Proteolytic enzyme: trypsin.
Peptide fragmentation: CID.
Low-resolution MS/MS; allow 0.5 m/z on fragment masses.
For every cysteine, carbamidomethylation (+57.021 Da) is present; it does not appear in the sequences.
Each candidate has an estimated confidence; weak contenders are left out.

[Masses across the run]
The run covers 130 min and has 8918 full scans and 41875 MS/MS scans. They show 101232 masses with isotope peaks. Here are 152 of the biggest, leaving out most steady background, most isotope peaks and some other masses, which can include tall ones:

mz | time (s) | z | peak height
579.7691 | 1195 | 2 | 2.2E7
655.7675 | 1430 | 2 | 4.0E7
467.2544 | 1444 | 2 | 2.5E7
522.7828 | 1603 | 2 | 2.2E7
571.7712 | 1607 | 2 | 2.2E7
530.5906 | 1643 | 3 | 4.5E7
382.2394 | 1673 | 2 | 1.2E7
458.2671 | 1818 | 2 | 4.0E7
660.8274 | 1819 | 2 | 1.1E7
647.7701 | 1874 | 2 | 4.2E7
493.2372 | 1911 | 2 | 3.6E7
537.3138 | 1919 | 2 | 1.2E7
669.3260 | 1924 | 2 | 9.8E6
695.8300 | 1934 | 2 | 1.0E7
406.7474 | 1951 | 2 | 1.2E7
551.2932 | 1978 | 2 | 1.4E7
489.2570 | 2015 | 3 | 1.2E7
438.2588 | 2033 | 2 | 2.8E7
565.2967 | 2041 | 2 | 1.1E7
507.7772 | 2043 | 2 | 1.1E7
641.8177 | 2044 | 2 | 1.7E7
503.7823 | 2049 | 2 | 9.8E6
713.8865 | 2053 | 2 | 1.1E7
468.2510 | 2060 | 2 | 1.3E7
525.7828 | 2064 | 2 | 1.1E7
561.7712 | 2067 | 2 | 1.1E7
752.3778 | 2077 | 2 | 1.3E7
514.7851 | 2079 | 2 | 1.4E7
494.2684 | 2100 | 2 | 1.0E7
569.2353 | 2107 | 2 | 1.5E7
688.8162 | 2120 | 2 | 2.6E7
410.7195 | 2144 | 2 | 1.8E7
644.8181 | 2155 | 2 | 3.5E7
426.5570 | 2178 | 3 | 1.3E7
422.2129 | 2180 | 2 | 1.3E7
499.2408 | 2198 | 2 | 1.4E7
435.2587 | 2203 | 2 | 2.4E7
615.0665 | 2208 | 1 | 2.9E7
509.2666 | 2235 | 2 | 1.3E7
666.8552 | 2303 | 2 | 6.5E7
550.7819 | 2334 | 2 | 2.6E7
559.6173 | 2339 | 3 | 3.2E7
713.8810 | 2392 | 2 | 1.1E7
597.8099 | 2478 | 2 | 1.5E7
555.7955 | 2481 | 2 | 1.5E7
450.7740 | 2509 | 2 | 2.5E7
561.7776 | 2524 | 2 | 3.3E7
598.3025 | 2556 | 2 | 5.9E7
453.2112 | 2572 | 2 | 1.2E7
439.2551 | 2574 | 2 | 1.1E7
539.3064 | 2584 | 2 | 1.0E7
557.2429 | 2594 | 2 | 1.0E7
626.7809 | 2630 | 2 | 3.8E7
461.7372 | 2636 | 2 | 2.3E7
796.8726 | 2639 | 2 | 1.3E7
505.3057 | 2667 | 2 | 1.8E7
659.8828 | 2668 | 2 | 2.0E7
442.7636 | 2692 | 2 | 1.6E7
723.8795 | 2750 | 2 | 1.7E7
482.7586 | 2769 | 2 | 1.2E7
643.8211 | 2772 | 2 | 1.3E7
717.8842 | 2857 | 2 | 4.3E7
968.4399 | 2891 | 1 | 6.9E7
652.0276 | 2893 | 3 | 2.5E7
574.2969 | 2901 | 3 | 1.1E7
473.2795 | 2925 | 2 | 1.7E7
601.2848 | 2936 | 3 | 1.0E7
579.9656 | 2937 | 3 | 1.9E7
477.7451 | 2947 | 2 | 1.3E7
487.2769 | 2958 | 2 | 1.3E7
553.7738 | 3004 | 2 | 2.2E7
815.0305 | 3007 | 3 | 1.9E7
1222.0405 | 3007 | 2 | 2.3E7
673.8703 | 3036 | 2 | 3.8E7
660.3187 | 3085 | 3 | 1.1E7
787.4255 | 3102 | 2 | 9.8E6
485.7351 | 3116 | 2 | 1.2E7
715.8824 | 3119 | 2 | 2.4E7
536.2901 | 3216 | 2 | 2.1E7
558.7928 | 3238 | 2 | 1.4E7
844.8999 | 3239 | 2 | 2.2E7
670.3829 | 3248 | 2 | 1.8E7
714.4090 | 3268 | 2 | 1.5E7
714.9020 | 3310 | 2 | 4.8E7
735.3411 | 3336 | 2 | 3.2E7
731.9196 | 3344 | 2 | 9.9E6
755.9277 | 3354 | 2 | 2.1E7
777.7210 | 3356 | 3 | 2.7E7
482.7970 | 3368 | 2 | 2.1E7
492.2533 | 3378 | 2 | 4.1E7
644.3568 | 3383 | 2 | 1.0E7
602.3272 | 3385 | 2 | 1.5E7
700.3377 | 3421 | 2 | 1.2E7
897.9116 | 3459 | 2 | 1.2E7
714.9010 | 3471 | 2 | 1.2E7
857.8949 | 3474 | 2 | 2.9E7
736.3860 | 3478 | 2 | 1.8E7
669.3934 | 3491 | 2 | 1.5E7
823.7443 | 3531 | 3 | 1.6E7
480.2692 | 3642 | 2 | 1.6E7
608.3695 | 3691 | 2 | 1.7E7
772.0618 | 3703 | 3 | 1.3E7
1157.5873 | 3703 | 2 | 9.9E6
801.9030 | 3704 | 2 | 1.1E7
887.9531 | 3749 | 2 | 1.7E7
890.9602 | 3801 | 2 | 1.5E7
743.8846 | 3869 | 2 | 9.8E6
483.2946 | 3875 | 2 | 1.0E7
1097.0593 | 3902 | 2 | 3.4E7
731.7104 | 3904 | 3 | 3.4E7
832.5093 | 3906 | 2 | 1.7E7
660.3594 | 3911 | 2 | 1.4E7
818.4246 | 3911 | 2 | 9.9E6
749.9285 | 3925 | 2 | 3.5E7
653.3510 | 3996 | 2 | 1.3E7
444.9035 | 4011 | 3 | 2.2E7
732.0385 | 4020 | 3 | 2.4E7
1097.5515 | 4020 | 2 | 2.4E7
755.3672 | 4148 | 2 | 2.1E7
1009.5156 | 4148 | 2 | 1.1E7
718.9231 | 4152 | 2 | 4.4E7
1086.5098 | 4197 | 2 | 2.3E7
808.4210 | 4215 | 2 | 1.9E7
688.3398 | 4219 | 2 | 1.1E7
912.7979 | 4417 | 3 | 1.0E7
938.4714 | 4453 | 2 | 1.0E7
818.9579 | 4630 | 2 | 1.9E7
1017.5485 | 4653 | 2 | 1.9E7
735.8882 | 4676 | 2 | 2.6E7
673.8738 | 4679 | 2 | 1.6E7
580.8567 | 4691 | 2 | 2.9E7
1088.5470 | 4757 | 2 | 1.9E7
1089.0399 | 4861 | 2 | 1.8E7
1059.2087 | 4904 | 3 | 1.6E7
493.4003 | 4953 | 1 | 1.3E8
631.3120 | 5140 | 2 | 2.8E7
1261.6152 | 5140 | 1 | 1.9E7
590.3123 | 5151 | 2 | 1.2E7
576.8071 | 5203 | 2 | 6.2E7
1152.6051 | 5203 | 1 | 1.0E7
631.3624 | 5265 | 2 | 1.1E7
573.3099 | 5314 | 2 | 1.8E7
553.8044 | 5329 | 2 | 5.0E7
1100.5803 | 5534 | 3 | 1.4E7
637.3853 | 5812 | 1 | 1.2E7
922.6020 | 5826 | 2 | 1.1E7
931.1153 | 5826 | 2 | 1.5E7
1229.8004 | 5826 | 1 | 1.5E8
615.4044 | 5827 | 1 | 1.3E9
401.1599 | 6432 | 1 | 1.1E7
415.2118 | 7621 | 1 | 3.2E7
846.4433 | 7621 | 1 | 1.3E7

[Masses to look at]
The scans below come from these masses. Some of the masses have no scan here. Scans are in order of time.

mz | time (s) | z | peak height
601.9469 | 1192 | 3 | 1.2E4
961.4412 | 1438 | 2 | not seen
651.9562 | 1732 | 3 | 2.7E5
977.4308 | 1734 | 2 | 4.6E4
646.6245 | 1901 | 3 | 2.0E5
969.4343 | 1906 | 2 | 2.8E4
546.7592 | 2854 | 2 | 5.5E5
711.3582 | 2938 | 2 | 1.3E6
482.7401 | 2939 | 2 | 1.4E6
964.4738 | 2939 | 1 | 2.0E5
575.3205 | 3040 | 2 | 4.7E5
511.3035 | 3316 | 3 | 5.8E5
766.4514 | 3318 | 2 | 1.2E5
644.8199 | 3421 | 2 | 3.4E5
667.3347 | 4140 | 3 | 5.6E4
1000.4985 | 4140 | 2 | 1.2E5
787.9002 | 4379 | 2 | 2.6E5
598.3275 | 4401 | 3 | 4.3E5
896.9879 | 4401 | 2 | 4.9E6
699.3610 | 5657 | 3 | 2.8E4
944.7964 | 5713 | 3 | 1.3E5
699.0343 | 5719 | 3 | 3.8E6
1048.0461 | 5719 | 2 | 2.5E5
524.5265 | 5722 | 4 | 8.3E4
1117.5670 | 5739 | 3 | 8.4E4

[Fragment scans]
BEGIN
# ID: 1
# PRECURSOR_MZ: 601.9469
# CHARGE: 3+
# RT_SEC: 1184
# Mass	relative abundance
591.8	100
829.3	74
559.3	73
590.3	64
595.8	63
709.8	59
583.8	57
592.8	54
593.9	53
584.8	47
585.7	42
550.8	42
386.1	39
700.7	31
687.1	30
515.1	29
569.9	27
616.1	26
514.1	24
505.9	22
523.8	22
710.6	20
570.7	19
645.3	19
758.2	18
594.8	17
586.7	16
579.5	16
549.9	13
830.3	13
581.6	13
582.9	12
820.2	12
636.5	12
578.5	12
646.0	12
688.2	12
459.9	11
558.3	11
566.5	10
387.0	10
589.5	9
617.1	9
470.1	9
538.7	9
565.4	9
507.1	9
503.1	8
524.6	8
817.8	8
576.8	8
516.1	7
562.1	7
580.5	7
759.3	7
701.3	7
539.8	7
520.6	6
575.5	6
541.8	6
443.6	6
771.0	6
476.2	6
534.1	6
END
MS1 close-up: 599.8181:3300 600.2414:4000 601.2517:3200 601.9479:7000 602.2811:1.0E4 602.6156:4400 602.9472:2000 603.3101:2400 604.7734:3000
Putative IDs:
* HSGGGSYGGGTQAATEPAAK | 90%
Fragment ions:
mz,ion
386.1,y4
387.0,y4 M+1
443.6,y9^2
515.1,y5
516.1,y5 M+1
523.8,b12^2
559.3,b13^2
595.8,p-18^3
616.1,y6
617.1,y6 M+1
645.3,b15^2
687.1,y7
688.2,y7 M+1
709.8,b16^2
758.2,y8
759.3,y8 M+1
829.3,b19^2

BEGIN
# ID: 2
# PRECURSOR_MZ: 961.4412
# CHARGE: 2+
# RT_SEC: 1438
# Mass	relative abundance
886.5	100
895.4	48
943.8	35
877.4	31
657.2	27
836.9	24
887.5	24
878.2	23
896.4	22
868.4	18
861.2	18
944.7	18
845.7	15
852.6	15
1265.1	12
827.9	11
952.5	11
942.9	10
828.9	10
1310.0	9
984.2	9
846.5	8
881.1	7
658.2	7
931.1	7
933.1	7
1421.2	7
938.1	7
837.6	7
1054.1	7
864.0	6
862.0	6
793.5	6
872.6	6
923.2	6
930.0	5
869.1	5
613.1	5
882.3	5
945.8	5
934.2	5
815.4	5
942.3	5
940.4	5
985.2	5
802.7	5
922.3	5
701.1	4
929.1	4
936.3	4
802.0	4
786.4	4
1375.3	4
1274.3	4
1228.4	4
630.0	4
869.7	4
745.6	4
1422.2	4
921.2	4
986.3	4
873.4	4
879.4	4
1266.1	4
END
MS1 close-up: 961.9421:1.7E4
Putative IDs:
* TVGTAARPTESSDTNDSVN | 90%
Fragment ions:
mz,ion
657.2,b7
658.2,b7 M+1
845.7,b17^2
861.2,y17^2
895.4,b18^2
921.2,y9-17
938.1,y9
952.5,p-18^2
984.2,b10
985.2,b10 M+1
1265.1,y12
1266.1,y12 M+1

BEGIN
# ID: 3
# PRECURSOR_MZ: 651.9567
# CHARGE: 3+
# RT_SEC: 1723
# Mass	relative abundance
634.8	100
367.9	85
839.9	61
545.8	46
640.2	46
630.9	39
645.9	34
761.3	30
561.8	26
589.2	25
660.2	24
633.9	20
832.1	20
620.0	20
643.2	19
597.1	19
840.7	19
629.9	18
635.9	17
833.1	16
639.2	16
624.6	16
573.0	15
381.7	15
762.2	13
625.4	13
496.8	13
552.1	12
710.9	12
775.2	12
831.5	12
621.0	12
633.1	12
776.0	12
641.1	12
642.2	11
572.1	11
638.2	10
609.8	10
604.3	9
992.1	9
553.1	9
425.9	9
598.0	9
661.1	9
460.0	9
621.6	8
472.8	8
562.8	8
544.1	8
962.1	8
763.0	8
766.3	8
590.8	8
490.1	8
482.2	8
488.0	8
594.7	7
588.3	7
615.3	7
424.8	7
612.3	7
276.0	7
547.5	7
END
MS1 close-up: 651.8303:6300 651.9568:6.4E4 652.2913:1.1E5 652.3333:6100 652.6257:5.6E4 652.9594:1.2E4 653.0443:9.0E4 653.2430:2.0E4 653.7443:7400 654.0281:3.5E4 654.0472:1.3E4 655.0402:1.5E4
Putative IDs:
* M(+15.99)QEENKDACATAEALEK | 99%
Fragment ions:
mz,ion
460.0,y4
496.8,y9^2
561.8,b9^2
572.1,y5-17
588.3,b10-18^2
589.2,y5
643.2,y6-17
645.9,p-18^3
660.2,y6
661.1,y6 M+1
710.9,y13^2
761.3,y7
762.2,y7 M+1
766.3,y14-18^2
775.2,y14^2
832.1,y8
839.9,y15^2 or b15^2
962.1,b8

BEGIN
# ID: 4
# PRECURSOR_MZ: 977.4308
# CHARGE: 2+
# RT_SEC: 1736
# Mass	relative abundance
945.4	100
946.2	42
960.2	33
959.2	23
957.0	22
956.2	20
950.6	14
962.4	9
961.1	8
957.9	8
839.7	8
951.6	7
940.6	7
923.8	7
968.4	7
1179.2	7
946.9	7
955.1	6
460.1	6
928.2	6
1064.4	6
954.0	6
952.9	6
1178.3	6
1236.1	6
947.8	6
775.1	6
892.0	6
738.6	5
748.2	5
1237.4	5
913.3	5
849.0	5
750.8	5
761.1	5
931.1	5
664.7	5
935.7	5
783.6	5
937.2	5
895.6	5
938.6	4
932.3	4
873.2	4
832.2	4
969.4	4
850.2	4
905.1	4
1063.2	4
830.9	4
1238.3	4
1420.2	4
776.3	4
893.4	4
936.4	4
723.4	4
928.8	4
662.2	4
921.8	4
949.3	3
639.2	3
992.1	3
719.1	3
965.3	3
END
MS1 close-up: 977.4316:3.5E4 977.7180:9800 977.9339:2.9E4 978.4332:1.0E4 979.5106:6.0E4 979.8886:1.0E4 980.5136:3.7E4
Putative IDs:
* M(+15.99)QEENKDACATAEALEK | 99%
Fragment ions:
mz,ion
460.1,y4
748.2,a6
873.2,b7-18
945.4,b8-17
946.2,b8-17 M+1
962.4,b8

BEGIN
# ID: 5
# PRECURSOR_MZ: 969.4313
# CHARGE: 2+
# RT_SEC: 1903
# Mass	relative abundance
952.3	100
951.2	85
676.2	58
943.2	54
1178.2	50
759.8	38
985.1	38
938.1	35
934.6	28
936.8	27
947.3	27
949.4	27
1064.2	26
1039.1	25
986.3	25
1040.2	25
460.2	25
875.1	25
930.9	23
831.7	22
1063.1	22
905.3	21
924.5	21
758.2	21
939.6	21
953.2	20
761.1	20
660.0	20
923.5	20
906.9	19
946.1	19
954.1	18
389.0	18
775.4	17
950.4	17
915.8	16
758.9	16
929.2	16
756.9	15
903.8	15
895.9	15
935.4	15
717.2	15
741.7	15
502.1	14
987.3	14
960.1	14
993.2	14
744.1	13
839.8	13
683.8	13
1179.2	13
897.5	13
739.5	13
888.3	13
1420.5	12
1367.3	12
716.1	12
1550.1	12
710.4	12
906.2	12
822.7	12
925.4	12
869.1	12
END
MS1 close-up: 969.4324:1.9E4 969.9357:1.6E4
Relative to scan 3, the neutral mass is about 16.00 Da lighter. Recurring here: scan 3's y4 and y6. Shifted by that mass: that scan's b8 to 946.1.
Putative IDs:
* MQEENKDACATAEALEK | 99%
Fragment ions:
mz,ion
389.0,y3
460.2,y4
660.0,y6
744.1,y7-17
759.8,b6
839.8,y15^2
875.1,b7
903.8,y16^2
929.2,b8-17
946.1,b8
960.1,p-18^2
1063.1,y10
1178.2,y11
1179.2,y11 M+1
1420.5,y13

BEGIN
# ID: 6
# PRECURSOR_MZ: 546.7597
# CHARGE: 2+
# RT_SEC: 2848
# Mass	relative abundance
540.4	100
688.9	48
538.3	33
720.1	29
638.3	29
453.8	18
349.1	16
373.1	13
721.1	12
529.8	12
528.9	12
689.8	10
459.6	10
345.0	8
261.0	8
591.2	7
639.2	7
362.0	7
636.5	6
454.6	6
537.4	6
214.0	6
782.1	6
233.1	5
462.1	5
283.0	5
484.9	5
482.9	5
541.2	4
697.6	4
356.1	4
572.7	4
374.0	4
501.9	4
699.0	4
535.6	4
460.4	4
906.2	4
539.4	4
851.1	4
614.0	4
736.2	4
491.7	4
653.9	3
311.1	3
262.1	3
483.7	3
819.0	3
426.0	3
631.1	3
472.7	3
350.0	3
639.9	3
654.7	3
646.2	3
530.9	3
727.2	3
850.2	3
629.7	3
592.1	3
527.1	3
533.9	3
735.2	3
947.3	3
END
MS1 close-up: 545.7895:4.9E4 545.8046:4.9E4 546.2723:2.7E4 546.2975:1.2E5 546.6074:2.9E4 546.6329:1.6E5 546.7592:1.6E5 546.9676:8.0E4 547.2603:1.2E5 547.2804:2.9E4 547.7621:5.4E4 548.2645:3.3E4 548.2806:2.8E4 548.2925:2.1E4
Putative IDs:
* WWEEISSR | 99%
Fragment ions:
mz,ion
262.1,y2
345.0,a2
349.1,y3
350.0,y3 M+1
373.1,b2
374.0,b2 M+1
453.8,y7^2
462.1,y4
591.2,y5
592.1,y5 M+1
631.1,b4
720.1,y6
721.1,y6 M+1

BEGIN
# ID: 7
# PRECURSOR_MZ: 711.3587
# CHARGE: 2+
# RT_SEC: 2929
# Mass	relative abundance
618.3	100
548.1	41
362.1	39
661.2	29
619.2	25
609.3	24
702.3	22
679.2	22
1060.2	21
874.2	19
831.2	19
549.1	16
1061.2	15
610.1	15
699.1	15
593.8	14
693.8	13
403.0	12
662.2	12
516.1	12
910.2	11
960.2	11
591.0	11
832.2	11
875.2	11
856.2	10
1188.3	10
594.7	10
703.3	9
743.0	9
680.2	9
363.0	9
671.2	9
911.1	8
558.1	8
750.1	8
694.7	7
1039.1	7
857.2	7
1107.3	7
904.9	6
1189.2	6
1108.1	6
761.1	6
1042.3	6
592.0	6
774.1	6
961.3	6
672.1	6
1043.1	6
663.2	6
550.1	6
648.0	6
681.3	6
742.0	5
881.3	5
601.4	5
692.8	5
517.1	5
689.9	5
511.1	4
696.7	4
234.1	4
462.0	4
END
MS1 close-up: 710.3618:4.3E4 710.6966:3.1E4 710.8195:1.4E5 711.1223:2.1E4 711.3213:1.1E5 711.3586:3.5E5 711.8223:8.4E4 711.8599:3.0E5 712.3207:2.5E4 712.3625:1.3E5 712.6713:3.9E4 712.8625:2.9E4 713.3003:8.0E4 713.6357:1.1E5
Putative IDs:
* SVQM(+15.99)EGLLWGASK | 99%
Fragment ions:
mz,ion
234.1,y2
362.1,y4
363.0,y4 M+1
462.0,b4
548.1,y5
549.1,y5 M+1
591.0,b5
592.0,b5 M+1
609.3,y11-18^2
618.3,y11^2
648.0,b6
661.2,y6
662.2,y6 M+1
702.3,p-18^2
743.0,b7-18
761.1,b7
774.1,y7
831.2,y8
832.2,y8 M+1
856.2,b8-18
874.2,b8
875.2,b8 M+1
960.2,y9
961.3,y9 M+1
1042.3,b9-18
1060.2,b9
1061.2,b9 M+1
1107.3,y10
1188.3,b11
1189.2,b11 M+1

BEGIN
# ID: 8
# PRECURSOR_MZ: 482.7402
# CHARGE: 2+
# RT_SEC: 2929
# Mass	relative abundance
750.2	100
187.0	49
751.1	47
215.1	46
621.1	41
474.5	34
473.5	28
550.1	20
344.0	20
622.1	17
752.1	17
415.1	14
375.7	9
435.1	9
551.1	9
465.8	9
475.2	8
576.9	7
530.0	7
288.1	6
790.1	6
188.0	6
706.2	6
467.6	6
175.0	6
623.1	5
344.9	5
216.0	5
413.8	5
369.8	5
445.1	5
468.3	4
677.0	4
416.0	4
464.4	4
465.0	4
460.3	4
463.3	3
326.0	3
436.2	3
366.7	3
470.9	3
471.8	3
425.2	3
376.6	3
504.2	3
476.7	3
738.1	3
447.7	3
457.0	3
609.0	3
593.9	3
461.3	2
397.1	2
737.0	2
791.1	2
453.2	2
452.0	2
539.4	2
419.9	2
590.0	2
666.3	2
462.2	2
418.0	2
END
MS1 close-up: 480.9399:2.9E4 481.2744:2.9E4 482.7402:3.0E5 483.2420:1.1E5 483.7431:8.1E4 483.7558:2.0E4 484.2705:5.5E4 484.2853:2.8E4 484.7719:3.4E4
Putative IDs:
* DVEADFLR | 99%
Fragment ions:
mz,ion
175.0,y1
187.0,a2
215.1,b2
288.1,y2
326.0,b3-18
344.0,b3
375.7,y6^2
397.1,b4-18
415.1,b4
416.0,b4 M+1
435.1,y3
436.2,y3 M+1
473.5,p-18^2
474.5,p-17^2
530.0,b5
550.1,y4
551.1,y4 M+1
621.1,y5
622.1,y5 M+1
750.2,y6
751.1,y6 M+1
790.1,b7
791.1,b7 M+1

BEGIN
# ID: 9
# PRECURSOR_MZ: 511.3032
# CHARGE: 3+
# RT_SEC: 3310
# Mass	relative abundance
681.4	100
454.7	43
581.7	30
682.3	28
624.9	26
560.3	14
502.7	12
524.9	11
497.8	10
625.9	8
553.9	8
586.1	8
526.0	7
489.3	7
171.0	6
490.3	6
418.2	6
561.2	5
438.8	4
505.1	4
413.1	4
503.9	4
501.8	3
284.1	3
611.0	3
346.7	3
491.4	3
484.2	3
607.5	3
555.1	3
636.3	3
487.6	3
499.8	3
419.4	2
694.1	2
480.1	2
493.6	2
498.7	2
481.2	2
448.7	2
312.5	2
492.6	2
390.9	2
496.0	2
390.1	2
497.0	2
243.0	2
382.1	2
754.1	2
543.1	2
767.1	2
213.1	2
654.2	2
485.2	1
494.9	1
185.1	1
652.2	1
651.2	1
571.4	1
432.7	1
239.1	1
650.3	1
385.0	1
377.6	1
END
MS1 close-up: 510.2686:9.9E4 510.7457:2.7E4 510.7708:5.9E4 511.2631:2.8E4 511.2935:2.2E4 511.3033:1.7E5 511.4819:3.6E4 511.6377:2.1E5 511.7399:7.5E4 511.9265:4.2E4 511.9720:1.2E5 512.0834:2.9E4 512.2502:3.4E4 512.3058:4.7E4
Putative IDs:
* AVLEAATIAGLHPLR | 99%
Fragment ions:
mz,ion
171.0,b2
284.1,b3
413.1,b4
438.8,y8^2
454.7,y13^3
484.2,b5
489.3,y9^2
524.9,y10^2
560.3,y11^2
624.9,y12^2
681.4,y13^2

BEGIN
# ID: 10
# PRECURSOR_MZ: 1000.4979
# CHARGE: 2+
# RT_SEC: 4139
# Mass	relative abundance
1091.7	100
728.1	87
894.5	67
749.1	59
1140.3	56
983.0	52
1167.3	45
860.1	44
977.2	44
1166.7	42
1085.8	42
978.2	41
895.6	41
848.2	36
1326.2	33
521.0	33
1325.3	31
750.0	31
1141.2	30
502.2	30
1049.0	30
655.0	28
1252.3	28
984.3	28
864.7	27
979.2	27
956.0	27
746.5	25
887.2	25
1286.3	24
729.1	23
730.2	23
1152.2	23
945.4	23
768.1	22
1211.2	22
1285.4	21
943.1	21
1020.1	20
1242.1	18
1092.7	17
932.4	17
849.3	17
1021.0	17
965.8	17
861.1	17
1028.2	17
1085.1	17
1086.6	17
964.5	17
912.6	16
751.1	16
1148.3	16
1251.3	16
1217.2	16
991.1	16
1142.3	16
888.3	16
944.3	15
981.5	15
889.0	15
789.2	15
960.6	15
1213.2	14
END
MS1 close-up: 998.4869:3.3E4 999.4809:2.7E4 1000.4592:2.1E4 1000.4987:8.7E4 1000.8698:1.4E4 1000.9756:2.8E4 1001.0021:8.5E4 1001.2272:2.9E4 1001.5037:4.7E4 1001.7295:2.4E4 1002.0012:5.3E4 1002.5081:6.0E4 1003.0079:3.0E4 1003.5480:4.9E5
Putative IDs:
* VIFSDINAYEVDLGTESK | 90%
Fragment ions:
mz,ion
521.0,y5
749.1,y7
750.0,y7 M+1
789.2,b7
848.2,y8
849.3,y8 M+1
860.1,b8
861.1,b8 M+1
894.5,y16^2
977.2,y9
1140.3,y10
1141.2,y10 M+1
1211.2,y11
1251.3,b11
1325.3,y12

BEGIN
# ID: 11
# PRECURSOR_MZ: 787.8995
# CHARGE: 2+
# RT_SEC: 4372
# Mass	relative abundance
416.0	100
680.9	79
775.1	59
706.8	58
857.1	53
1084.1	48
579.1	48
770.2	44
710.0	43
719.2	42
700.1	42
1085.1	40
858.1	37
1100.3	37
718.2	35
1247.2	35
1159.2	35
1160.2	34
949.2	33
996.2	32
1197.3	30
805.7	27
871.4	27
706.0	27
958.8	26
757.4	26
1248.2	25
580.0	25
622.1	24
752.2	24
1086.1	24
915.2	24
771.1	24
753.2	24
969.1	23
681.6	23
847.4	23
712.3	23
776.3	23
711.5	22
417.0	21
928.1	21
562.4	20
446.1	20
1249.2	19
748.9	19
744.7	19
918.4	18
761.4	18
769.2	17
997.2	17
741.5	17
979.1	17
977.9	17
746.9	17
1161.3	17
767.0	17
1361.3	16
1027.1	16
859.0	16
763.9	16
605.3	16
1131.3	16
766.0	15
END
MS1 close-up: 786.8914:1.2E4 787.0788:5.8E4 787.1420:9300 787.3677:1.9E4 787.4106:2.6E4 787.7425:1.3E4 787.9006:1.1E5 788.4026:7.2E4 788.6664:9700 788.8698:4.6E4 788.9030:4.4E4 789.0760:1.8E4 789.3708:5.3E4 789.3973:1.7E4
Putative IDs:
* TLLYGGIFMYPGDK | 99%
Fragment ions:
mz,ion
416.0,y4
417.0,y4 M+1
579.1,y5
605.3,b6
680.9,y12^2
700.1,b7-18
710.0,y6
718.2,b7
857.1,y7
858.1,y7 M+1
996.2,b9
997.2,b9 M+1
1027.1,y9
1084.1,y10
1085.1,y10 M+1
1159.2,b10
1247.2,y11
1248.2,y11 M+1

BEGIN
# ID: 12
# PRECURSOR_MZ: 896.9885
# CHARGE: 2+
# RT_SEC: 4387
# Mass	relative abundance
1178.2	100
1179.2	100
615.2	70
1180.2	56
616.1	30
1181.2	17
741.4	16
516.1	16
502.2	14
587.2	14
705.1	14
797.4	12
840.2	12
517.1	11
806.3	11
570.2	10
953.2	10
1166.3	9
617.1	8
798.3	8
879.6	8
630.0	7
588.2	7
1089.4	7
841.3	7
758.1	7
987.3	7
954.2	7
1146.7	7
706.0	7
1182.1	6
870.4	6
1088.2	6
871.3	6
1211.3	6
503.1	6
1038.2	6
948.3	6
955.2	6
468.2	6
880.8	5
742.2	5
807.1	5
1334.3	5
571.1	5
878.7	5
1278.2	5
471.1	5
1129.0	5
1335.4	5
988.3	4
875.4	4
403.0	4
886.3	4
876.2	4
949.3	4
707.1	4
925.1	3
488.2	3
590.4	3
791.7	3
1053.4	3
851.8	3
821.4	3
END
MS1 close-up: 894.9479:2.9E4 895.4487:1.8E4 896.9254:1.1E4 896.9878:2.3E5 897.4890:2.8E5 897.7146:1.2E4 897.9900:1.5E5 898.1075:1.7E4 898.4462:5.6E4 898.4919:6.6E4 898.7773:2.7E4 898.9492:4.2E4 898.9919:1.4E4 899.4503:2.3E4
Putative IDs:
* VVIFGVPGAFTPTCSLK | 99%
Fragment ions:
mz,ion
488.2,a5
516.1,b5
587.2,a6
615.2,b6
616.1,b6 M+1
705.1,y6
706.0,y6 M+1
741.4,y14^2
806.3,y7
807.1,y7 M+1
840.2,b9
841.3,b9 M+1
953.2,y8
954.2,y8 M+1
987.3,b10
988.3,b10 M+1
1178.2,y11

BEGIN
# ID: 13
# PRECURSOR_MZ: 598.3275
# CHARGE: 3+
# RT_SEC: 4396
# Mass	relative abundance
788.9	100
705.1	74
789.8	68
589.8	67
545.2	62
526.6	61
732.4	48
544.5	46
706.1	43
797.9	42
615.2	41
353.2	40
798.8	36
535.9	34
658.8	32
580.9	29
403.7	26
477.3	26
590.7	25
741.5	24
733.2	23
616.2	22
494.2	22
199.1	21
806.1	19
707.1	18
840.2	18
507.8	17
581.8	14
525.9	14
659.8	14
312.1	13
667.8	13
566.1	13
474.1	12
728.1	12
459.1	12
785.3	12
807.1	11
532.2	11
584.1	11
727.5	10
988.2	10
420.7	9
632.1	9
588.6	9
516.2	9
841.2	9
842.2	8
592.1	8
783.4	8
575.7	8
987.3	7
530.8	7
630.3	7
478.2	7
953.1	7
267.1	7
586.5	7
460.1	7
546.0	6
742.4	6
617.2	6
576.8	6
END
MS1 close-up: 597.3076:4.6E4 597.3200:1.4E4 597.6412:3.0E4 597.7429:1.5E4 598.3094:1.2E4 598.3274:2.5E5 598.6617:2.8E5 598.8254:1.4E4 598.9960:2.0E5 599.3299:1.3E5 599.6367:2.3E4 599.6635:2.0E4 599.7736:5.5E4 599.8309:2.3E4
Same neutral mass as scan 12, in a different charge state and at about the same time. The peaks in common include that scan's b5, b6, b9, b10, y6, y7, y8 and y14^2.
Putative IDs:
* VVIFGVPGAFTPTCSLK | 99%
Fragment ions:
mz,ion
199.1,b2
312.1,b3
353.2,y6^2
403.7,y7^2
420.7,b9^2
459.1,b4
477.3,y8^2
494.2,b10^2
516.2,b5
535.9,b11-18^2
545.2,b11^2
589.8,y11^2
615.2,b6
616.2,b6 M+1
630.3,y12-18^2
667.8,y13^2
705.1,y6
706.1,y6 M+1
741.5,y14^2
797.9,y15^2
806.1,y7
807.1,y7 M+1
840.2,b9
841.2,b9 M+1
953.1,y8
987.3,b10

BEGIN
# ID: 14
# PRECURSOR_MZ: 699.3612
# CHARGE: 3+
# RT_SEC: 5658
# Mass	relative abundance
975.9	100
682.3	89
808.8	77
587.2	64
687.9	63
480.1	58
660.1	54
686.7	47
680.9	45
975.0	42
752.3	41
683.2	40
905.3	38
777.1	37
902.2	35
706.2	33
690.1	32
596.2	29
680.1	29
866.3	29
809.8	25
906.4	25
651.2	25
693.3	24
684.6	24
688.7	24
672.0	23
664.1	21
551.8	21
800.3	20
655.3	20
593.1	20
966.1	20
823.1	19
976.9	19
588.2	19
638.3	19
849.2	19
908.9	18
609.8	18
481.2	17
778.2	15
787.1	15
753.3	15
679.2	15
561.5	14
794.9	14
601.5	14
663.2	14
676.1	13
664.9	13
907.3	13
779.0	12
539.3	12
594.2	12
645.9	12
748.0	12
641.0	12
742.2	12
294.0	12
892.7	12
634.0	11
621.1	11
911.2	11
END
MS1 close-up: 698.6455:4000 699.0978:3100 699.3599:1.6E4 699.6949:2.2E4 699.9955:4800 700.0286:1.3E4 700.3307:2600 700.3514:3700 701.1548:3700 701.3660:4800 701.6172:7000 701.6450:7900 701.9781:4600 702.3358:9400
Putative IDs:
* DEHPLAN(+0.98)VAATAQALLDAFK | 95%
Fragment ions:
mz,ion
294.0,y2
480.1,y4
481.2,y4 M+1
539.3,y10^2
593.1,y5
596.2,b12^2
660.1,b13^2 or y13^2
663.2,b6
693.3,p-18^3
706.2,y6
752.3,b15^2
777.1,y7
808.8,b16^2
866.3,b17^2
902.2,b18^2
905.3,y8
906.4,y8 M+1
975.9,b19^2

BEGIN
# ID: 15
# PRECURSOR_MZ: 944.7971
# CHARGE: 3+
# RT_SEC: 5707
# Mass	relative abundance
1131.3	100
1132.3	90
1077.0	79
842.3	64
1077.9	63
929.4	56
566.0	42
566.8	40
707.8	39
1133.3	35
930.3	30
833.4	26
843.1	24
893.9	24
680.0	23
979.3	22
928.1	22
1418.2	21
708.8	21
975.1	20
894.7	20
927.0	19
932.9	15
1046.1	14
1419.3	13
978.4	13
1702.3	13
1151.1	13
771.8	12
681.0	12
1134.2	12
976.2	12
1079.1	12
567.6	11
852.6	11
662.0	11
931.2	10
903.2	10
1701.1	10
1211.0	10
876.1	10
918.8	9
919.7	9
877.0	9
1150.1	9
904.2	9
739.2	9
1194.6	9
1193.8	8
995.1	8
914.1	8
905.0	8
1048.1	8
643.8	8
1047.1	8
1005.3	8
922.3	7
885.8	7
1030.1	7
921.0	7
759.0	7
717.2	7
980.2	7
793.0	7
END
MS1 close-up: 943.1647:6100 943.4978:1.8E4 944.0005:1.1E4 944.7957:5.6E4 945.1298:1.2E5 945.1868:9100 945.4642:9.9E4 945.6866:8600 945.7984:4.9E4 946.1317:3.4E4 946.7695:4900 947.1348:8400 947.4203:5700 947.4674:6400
Putative IDs:
* DGSWSFPVVADEQPSVPMWNPVLFK | 90%
Fragment ions:
mz,ion
566.0,y9^2
662.0,b6-18
680.0,b6
681.0,b6 M+1
707.8,y12^2
717.2,y6
759.0,b7-18
771.8,y13^2
842.3,b16-18^2
876.1,b8
893.9,y15^2
903.2,y7
929.4,y16^2
975.1,b9
976.2,b9 M+1
979.3,y17^2
1046.1,b10
1047.1,b10 M+1
1077.0,y19^2
1131.3,y9
1132.3,y9 M+1
1150.1,y20^2
1193.8,y21^2
1418.2,b13
1419.3,b13 M+1

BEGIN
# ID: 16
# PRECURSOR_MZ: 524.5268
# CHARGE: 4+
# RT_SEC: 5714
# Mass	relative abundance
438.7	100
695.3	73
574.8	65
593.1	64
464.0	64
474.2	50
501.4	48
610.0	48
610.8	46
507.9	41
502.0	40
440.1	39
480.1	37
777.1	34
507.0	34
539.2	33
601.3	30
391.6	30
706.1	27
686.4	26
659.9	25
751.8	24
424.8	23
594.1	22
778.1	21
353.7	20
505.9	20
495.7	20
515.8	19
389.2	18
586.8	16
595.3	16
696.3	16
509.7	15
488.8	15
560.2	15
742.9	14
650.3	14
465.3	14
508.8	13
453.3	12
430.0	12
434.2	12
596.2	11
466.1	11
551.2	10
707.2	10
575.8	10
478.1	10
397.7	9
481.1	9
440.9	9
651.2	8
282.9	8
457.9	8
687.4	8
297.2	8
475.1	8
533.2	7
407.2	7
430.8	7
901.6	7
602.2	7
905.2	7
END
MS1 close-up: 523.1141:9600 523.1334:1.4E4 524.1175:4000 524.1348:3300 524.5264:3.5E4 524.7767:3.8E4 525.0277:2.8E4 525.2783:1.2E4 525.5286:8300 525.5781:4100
Compared with scan 14, the neutral mass is about 0.98 Da lighter. The peaks in common include scan 14's y4, y5, y6 and y10^2.
Putative IDs:
* DEHPLANVAATAQALLDAFK | 99%
Fragment ions:
mz,ion
297.2,y5^2
353.7,y6^2
389.2,b7^2 or y7^2
438.7,b8^2
474.2,b9^2
480.1,y4
481.1,y4 M+1
488.8,y9^2
509.7,b10^2
539.2,y10^2
551.2,b11-18^2
560.2,b11^2
574.8,y11^2
586.8,b12-18^2
593.1,y5
594.1,y5 M+1
610.0,y12^2
659.9,y13^2 or b13^2
695.3,b14^2
706.1,y6
707.2,y6 M+1
742.9,b15-18^2
751.8,b15^2
777.1,b7
778.1,b7 M+1
901.6,b18^2

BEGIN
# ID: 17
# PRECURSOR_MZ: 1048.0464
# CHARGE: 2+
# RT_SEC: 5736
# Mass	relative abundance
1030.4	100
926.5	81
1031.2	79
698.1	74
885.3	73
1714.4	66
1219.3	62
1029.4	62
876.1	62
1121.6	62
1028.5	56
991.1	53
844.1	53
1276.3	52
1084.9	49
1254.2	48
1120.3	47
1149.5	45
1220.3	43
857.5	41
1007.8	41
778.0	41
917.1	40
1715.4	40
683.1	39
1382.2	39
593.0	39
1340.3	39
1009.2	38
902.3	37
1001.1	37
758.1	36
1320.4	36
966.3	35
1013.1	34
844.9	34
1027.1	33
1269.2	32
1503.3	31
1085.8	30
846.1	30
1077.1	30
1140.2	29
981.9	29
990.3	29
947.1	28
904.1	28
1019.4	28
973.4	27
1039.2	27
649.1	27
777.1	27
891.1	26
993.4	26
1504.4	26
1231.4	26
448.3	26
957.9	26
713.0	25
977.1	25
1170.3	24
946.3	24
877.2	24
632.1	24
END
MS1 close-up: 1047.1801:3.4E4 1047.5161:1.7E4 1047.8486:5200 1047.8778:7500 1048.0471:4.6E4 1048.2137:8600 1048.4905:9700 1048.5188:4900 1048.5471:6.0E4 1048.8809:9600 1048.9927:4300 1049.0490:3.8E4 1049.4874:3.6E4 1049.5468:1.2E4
Putative IDs:
* DEHPLANVAATAQALLDAFK | 90%
Fragment ions:
mz,ion
593.0,y5
777.1,b7 or y7
857.5,y17^2
876.1,b8
877.2,b8 M+1
947.1,b9
990.3,y19^2 or a10
1077.1,y10
1219.3,y12
1220.3,y12 M+1

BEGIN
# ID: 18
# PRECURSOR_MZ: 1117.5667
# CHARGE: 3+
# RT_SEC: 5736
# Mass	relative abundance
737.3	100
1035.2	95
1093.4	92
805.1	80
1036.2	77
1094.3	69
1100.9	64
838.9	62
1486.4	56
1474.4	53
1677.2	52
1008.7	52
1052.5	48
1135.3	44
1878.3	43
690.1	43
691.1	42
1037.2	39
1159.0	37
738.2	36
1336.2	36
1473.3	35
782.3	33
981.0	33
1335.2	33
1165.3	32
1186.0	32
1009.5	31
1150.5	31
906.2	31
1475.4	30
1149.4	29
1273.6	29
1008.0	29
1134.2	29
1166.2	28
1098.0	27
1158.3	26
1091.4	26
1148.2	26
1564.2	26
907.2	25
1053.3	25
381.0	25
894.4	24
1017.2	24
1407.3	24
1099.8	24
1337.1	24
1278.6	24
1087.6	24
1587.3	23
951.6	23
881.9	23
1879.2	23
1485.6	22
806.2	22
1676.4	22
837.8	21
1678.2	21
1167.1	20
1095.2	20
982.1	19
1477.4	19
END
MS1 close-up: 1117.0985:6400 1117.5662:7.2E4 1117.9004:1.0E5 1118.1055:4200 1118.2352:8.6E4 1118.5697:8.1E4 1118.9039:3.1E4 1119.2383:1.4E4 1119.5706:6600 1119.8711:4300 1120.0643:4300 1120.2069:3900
Putative IDs:
* NFNYGQAGEALGLDLLSNPELVETDPVISFK | 90%
Fragment ions:
mz,ion
381.0,y3
690.1,y6
737.3,y13^2
782.3,b15^2
805.1,y7
806.2,y7 M+1
837.8,y15^2
838.9,b16^2
894.4,y16^2
906.2,y8
981.0,b9
982.1,b9 M+1
1008.7,y18^2
1017.2,y9-18
1035.2,y9
1036.2,y9 M+1
1052.5,b20^2
1093.4,y20^2
1099.8,b21-18^2
1134.2,y10
1148.2,b11-17
1149.4,b22-18^2
1150.5,y21^2
1159.0,b22^2
1165.3,b11
1166.2,b11 M+1
1186.0,y22^2
1273.6,b24^2
1278.6,y24^2
1335.2,b13
1473.3,y13
1485.6,b28^2
1676.4,b16

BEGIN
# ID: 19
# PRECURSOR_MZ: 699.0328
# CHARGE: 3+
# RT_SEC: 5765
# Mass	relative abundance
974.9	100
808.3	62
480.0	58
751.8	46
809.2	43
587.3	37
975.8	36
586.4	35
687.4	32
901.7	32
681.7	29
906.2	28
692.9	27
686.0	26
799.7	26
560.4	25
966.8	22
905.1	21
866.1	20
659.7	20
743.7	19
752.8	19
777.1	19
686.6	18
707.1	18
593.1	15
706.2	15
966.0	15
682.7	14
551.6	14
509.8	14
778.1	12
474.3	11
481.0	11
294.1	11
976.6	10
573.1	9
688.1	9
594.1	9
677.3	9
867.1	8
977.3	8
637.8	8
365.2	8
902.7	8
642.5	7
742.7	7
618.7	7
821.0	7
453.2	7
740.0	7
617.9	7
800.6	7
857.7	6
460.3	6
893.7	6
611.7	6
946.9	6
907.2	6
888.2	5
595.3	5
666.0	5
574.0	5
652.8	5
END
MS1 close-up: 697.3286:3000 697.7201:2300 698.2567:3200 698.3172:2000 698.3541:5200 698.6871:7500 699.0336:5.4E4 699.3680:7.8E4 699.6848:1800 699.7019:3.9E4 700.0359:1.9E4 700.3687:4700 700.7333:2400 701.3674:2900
Same neutral mass as scan 16, at another charge. Recurring here: scan 16's b9^2, b10^2, b11^2, b15^2, b18^2, y4, y5 and y6.
Putative IDs:
* DEHPLANVAATAQALLDAFK | 99%
Fragment ions:
mz,ion
294.1,y2
365.2,y3
453.2,y8^2
474.3,b9^2
480.0,y4
481.0,y4 M+1
509.8,b10^2
560.4,b11^2
593.1,y5
659.7,b13^2 or y13^2
688.1,y6-18
692.9,p-18^3
706.2,y6
751.8,b15^2
777.1,b7 or y7
808.3,b16^2
866.1,b17^2
888.2,y8-17
901.7,b18^2
905.1,y8
974.9,b19^2

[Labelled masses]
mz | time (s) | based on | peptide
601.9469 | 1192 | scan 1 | HSGGGSYGGGTQAATEPAAK
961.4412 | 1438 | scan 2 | TVGTAARPTESSDTNDSVN
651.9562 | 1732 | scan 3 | M(+15.99)QEENKDACATAEALEK
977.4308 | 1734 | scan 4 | M(+15.99)QEENKDACATAEALEK
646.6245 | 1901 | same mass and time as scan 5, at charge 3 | MQEENKDACATAEALEK
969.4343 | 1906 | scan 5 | MQEENKDACATAEALEK
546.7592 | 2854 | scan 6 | WWEEISSR
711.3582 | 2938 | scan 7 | SVQM(+15.99)EGLLWGASK
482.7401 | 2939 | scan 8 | DVEADFLR
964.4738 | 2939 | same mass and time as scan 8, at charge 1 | DVEADFLR
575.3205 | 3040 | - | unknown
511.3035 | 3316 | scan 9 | AVLEAATIAGLHPLR
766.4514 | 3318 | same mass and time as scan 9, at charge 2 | AVLEAATIAGLHPLR
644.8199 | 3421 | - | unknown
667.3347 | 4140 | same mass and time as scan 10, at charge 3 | VIFSDINAYEVDLGTESK
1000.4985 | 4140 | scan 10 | VIFSDINAYEVDLGTESK
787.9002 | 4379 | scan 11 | TLLYGGIFMYPGDK
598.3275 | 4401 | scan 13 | VVIFGVPGAFTPTCSLK
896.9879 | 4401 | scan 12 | VVIFGVPGAFTPTCSLK
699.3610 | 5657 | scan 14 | DEHPLAN(+0.98)VAATAQALLDAFK
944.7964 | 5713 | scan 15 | DGSWSFPVVADEQPSVPMWNPVLFK
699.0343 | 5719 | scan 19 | DEHPLANVAATAQALLDAFK
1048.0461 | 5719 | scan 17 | DEHPLANVAATAQALLDAFK
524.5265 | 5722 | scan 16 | DEHPLANVAATAQALLDAFK
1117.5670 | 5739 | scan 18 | NFNYGQAGEALGLDLLSNPELVETDPVISFK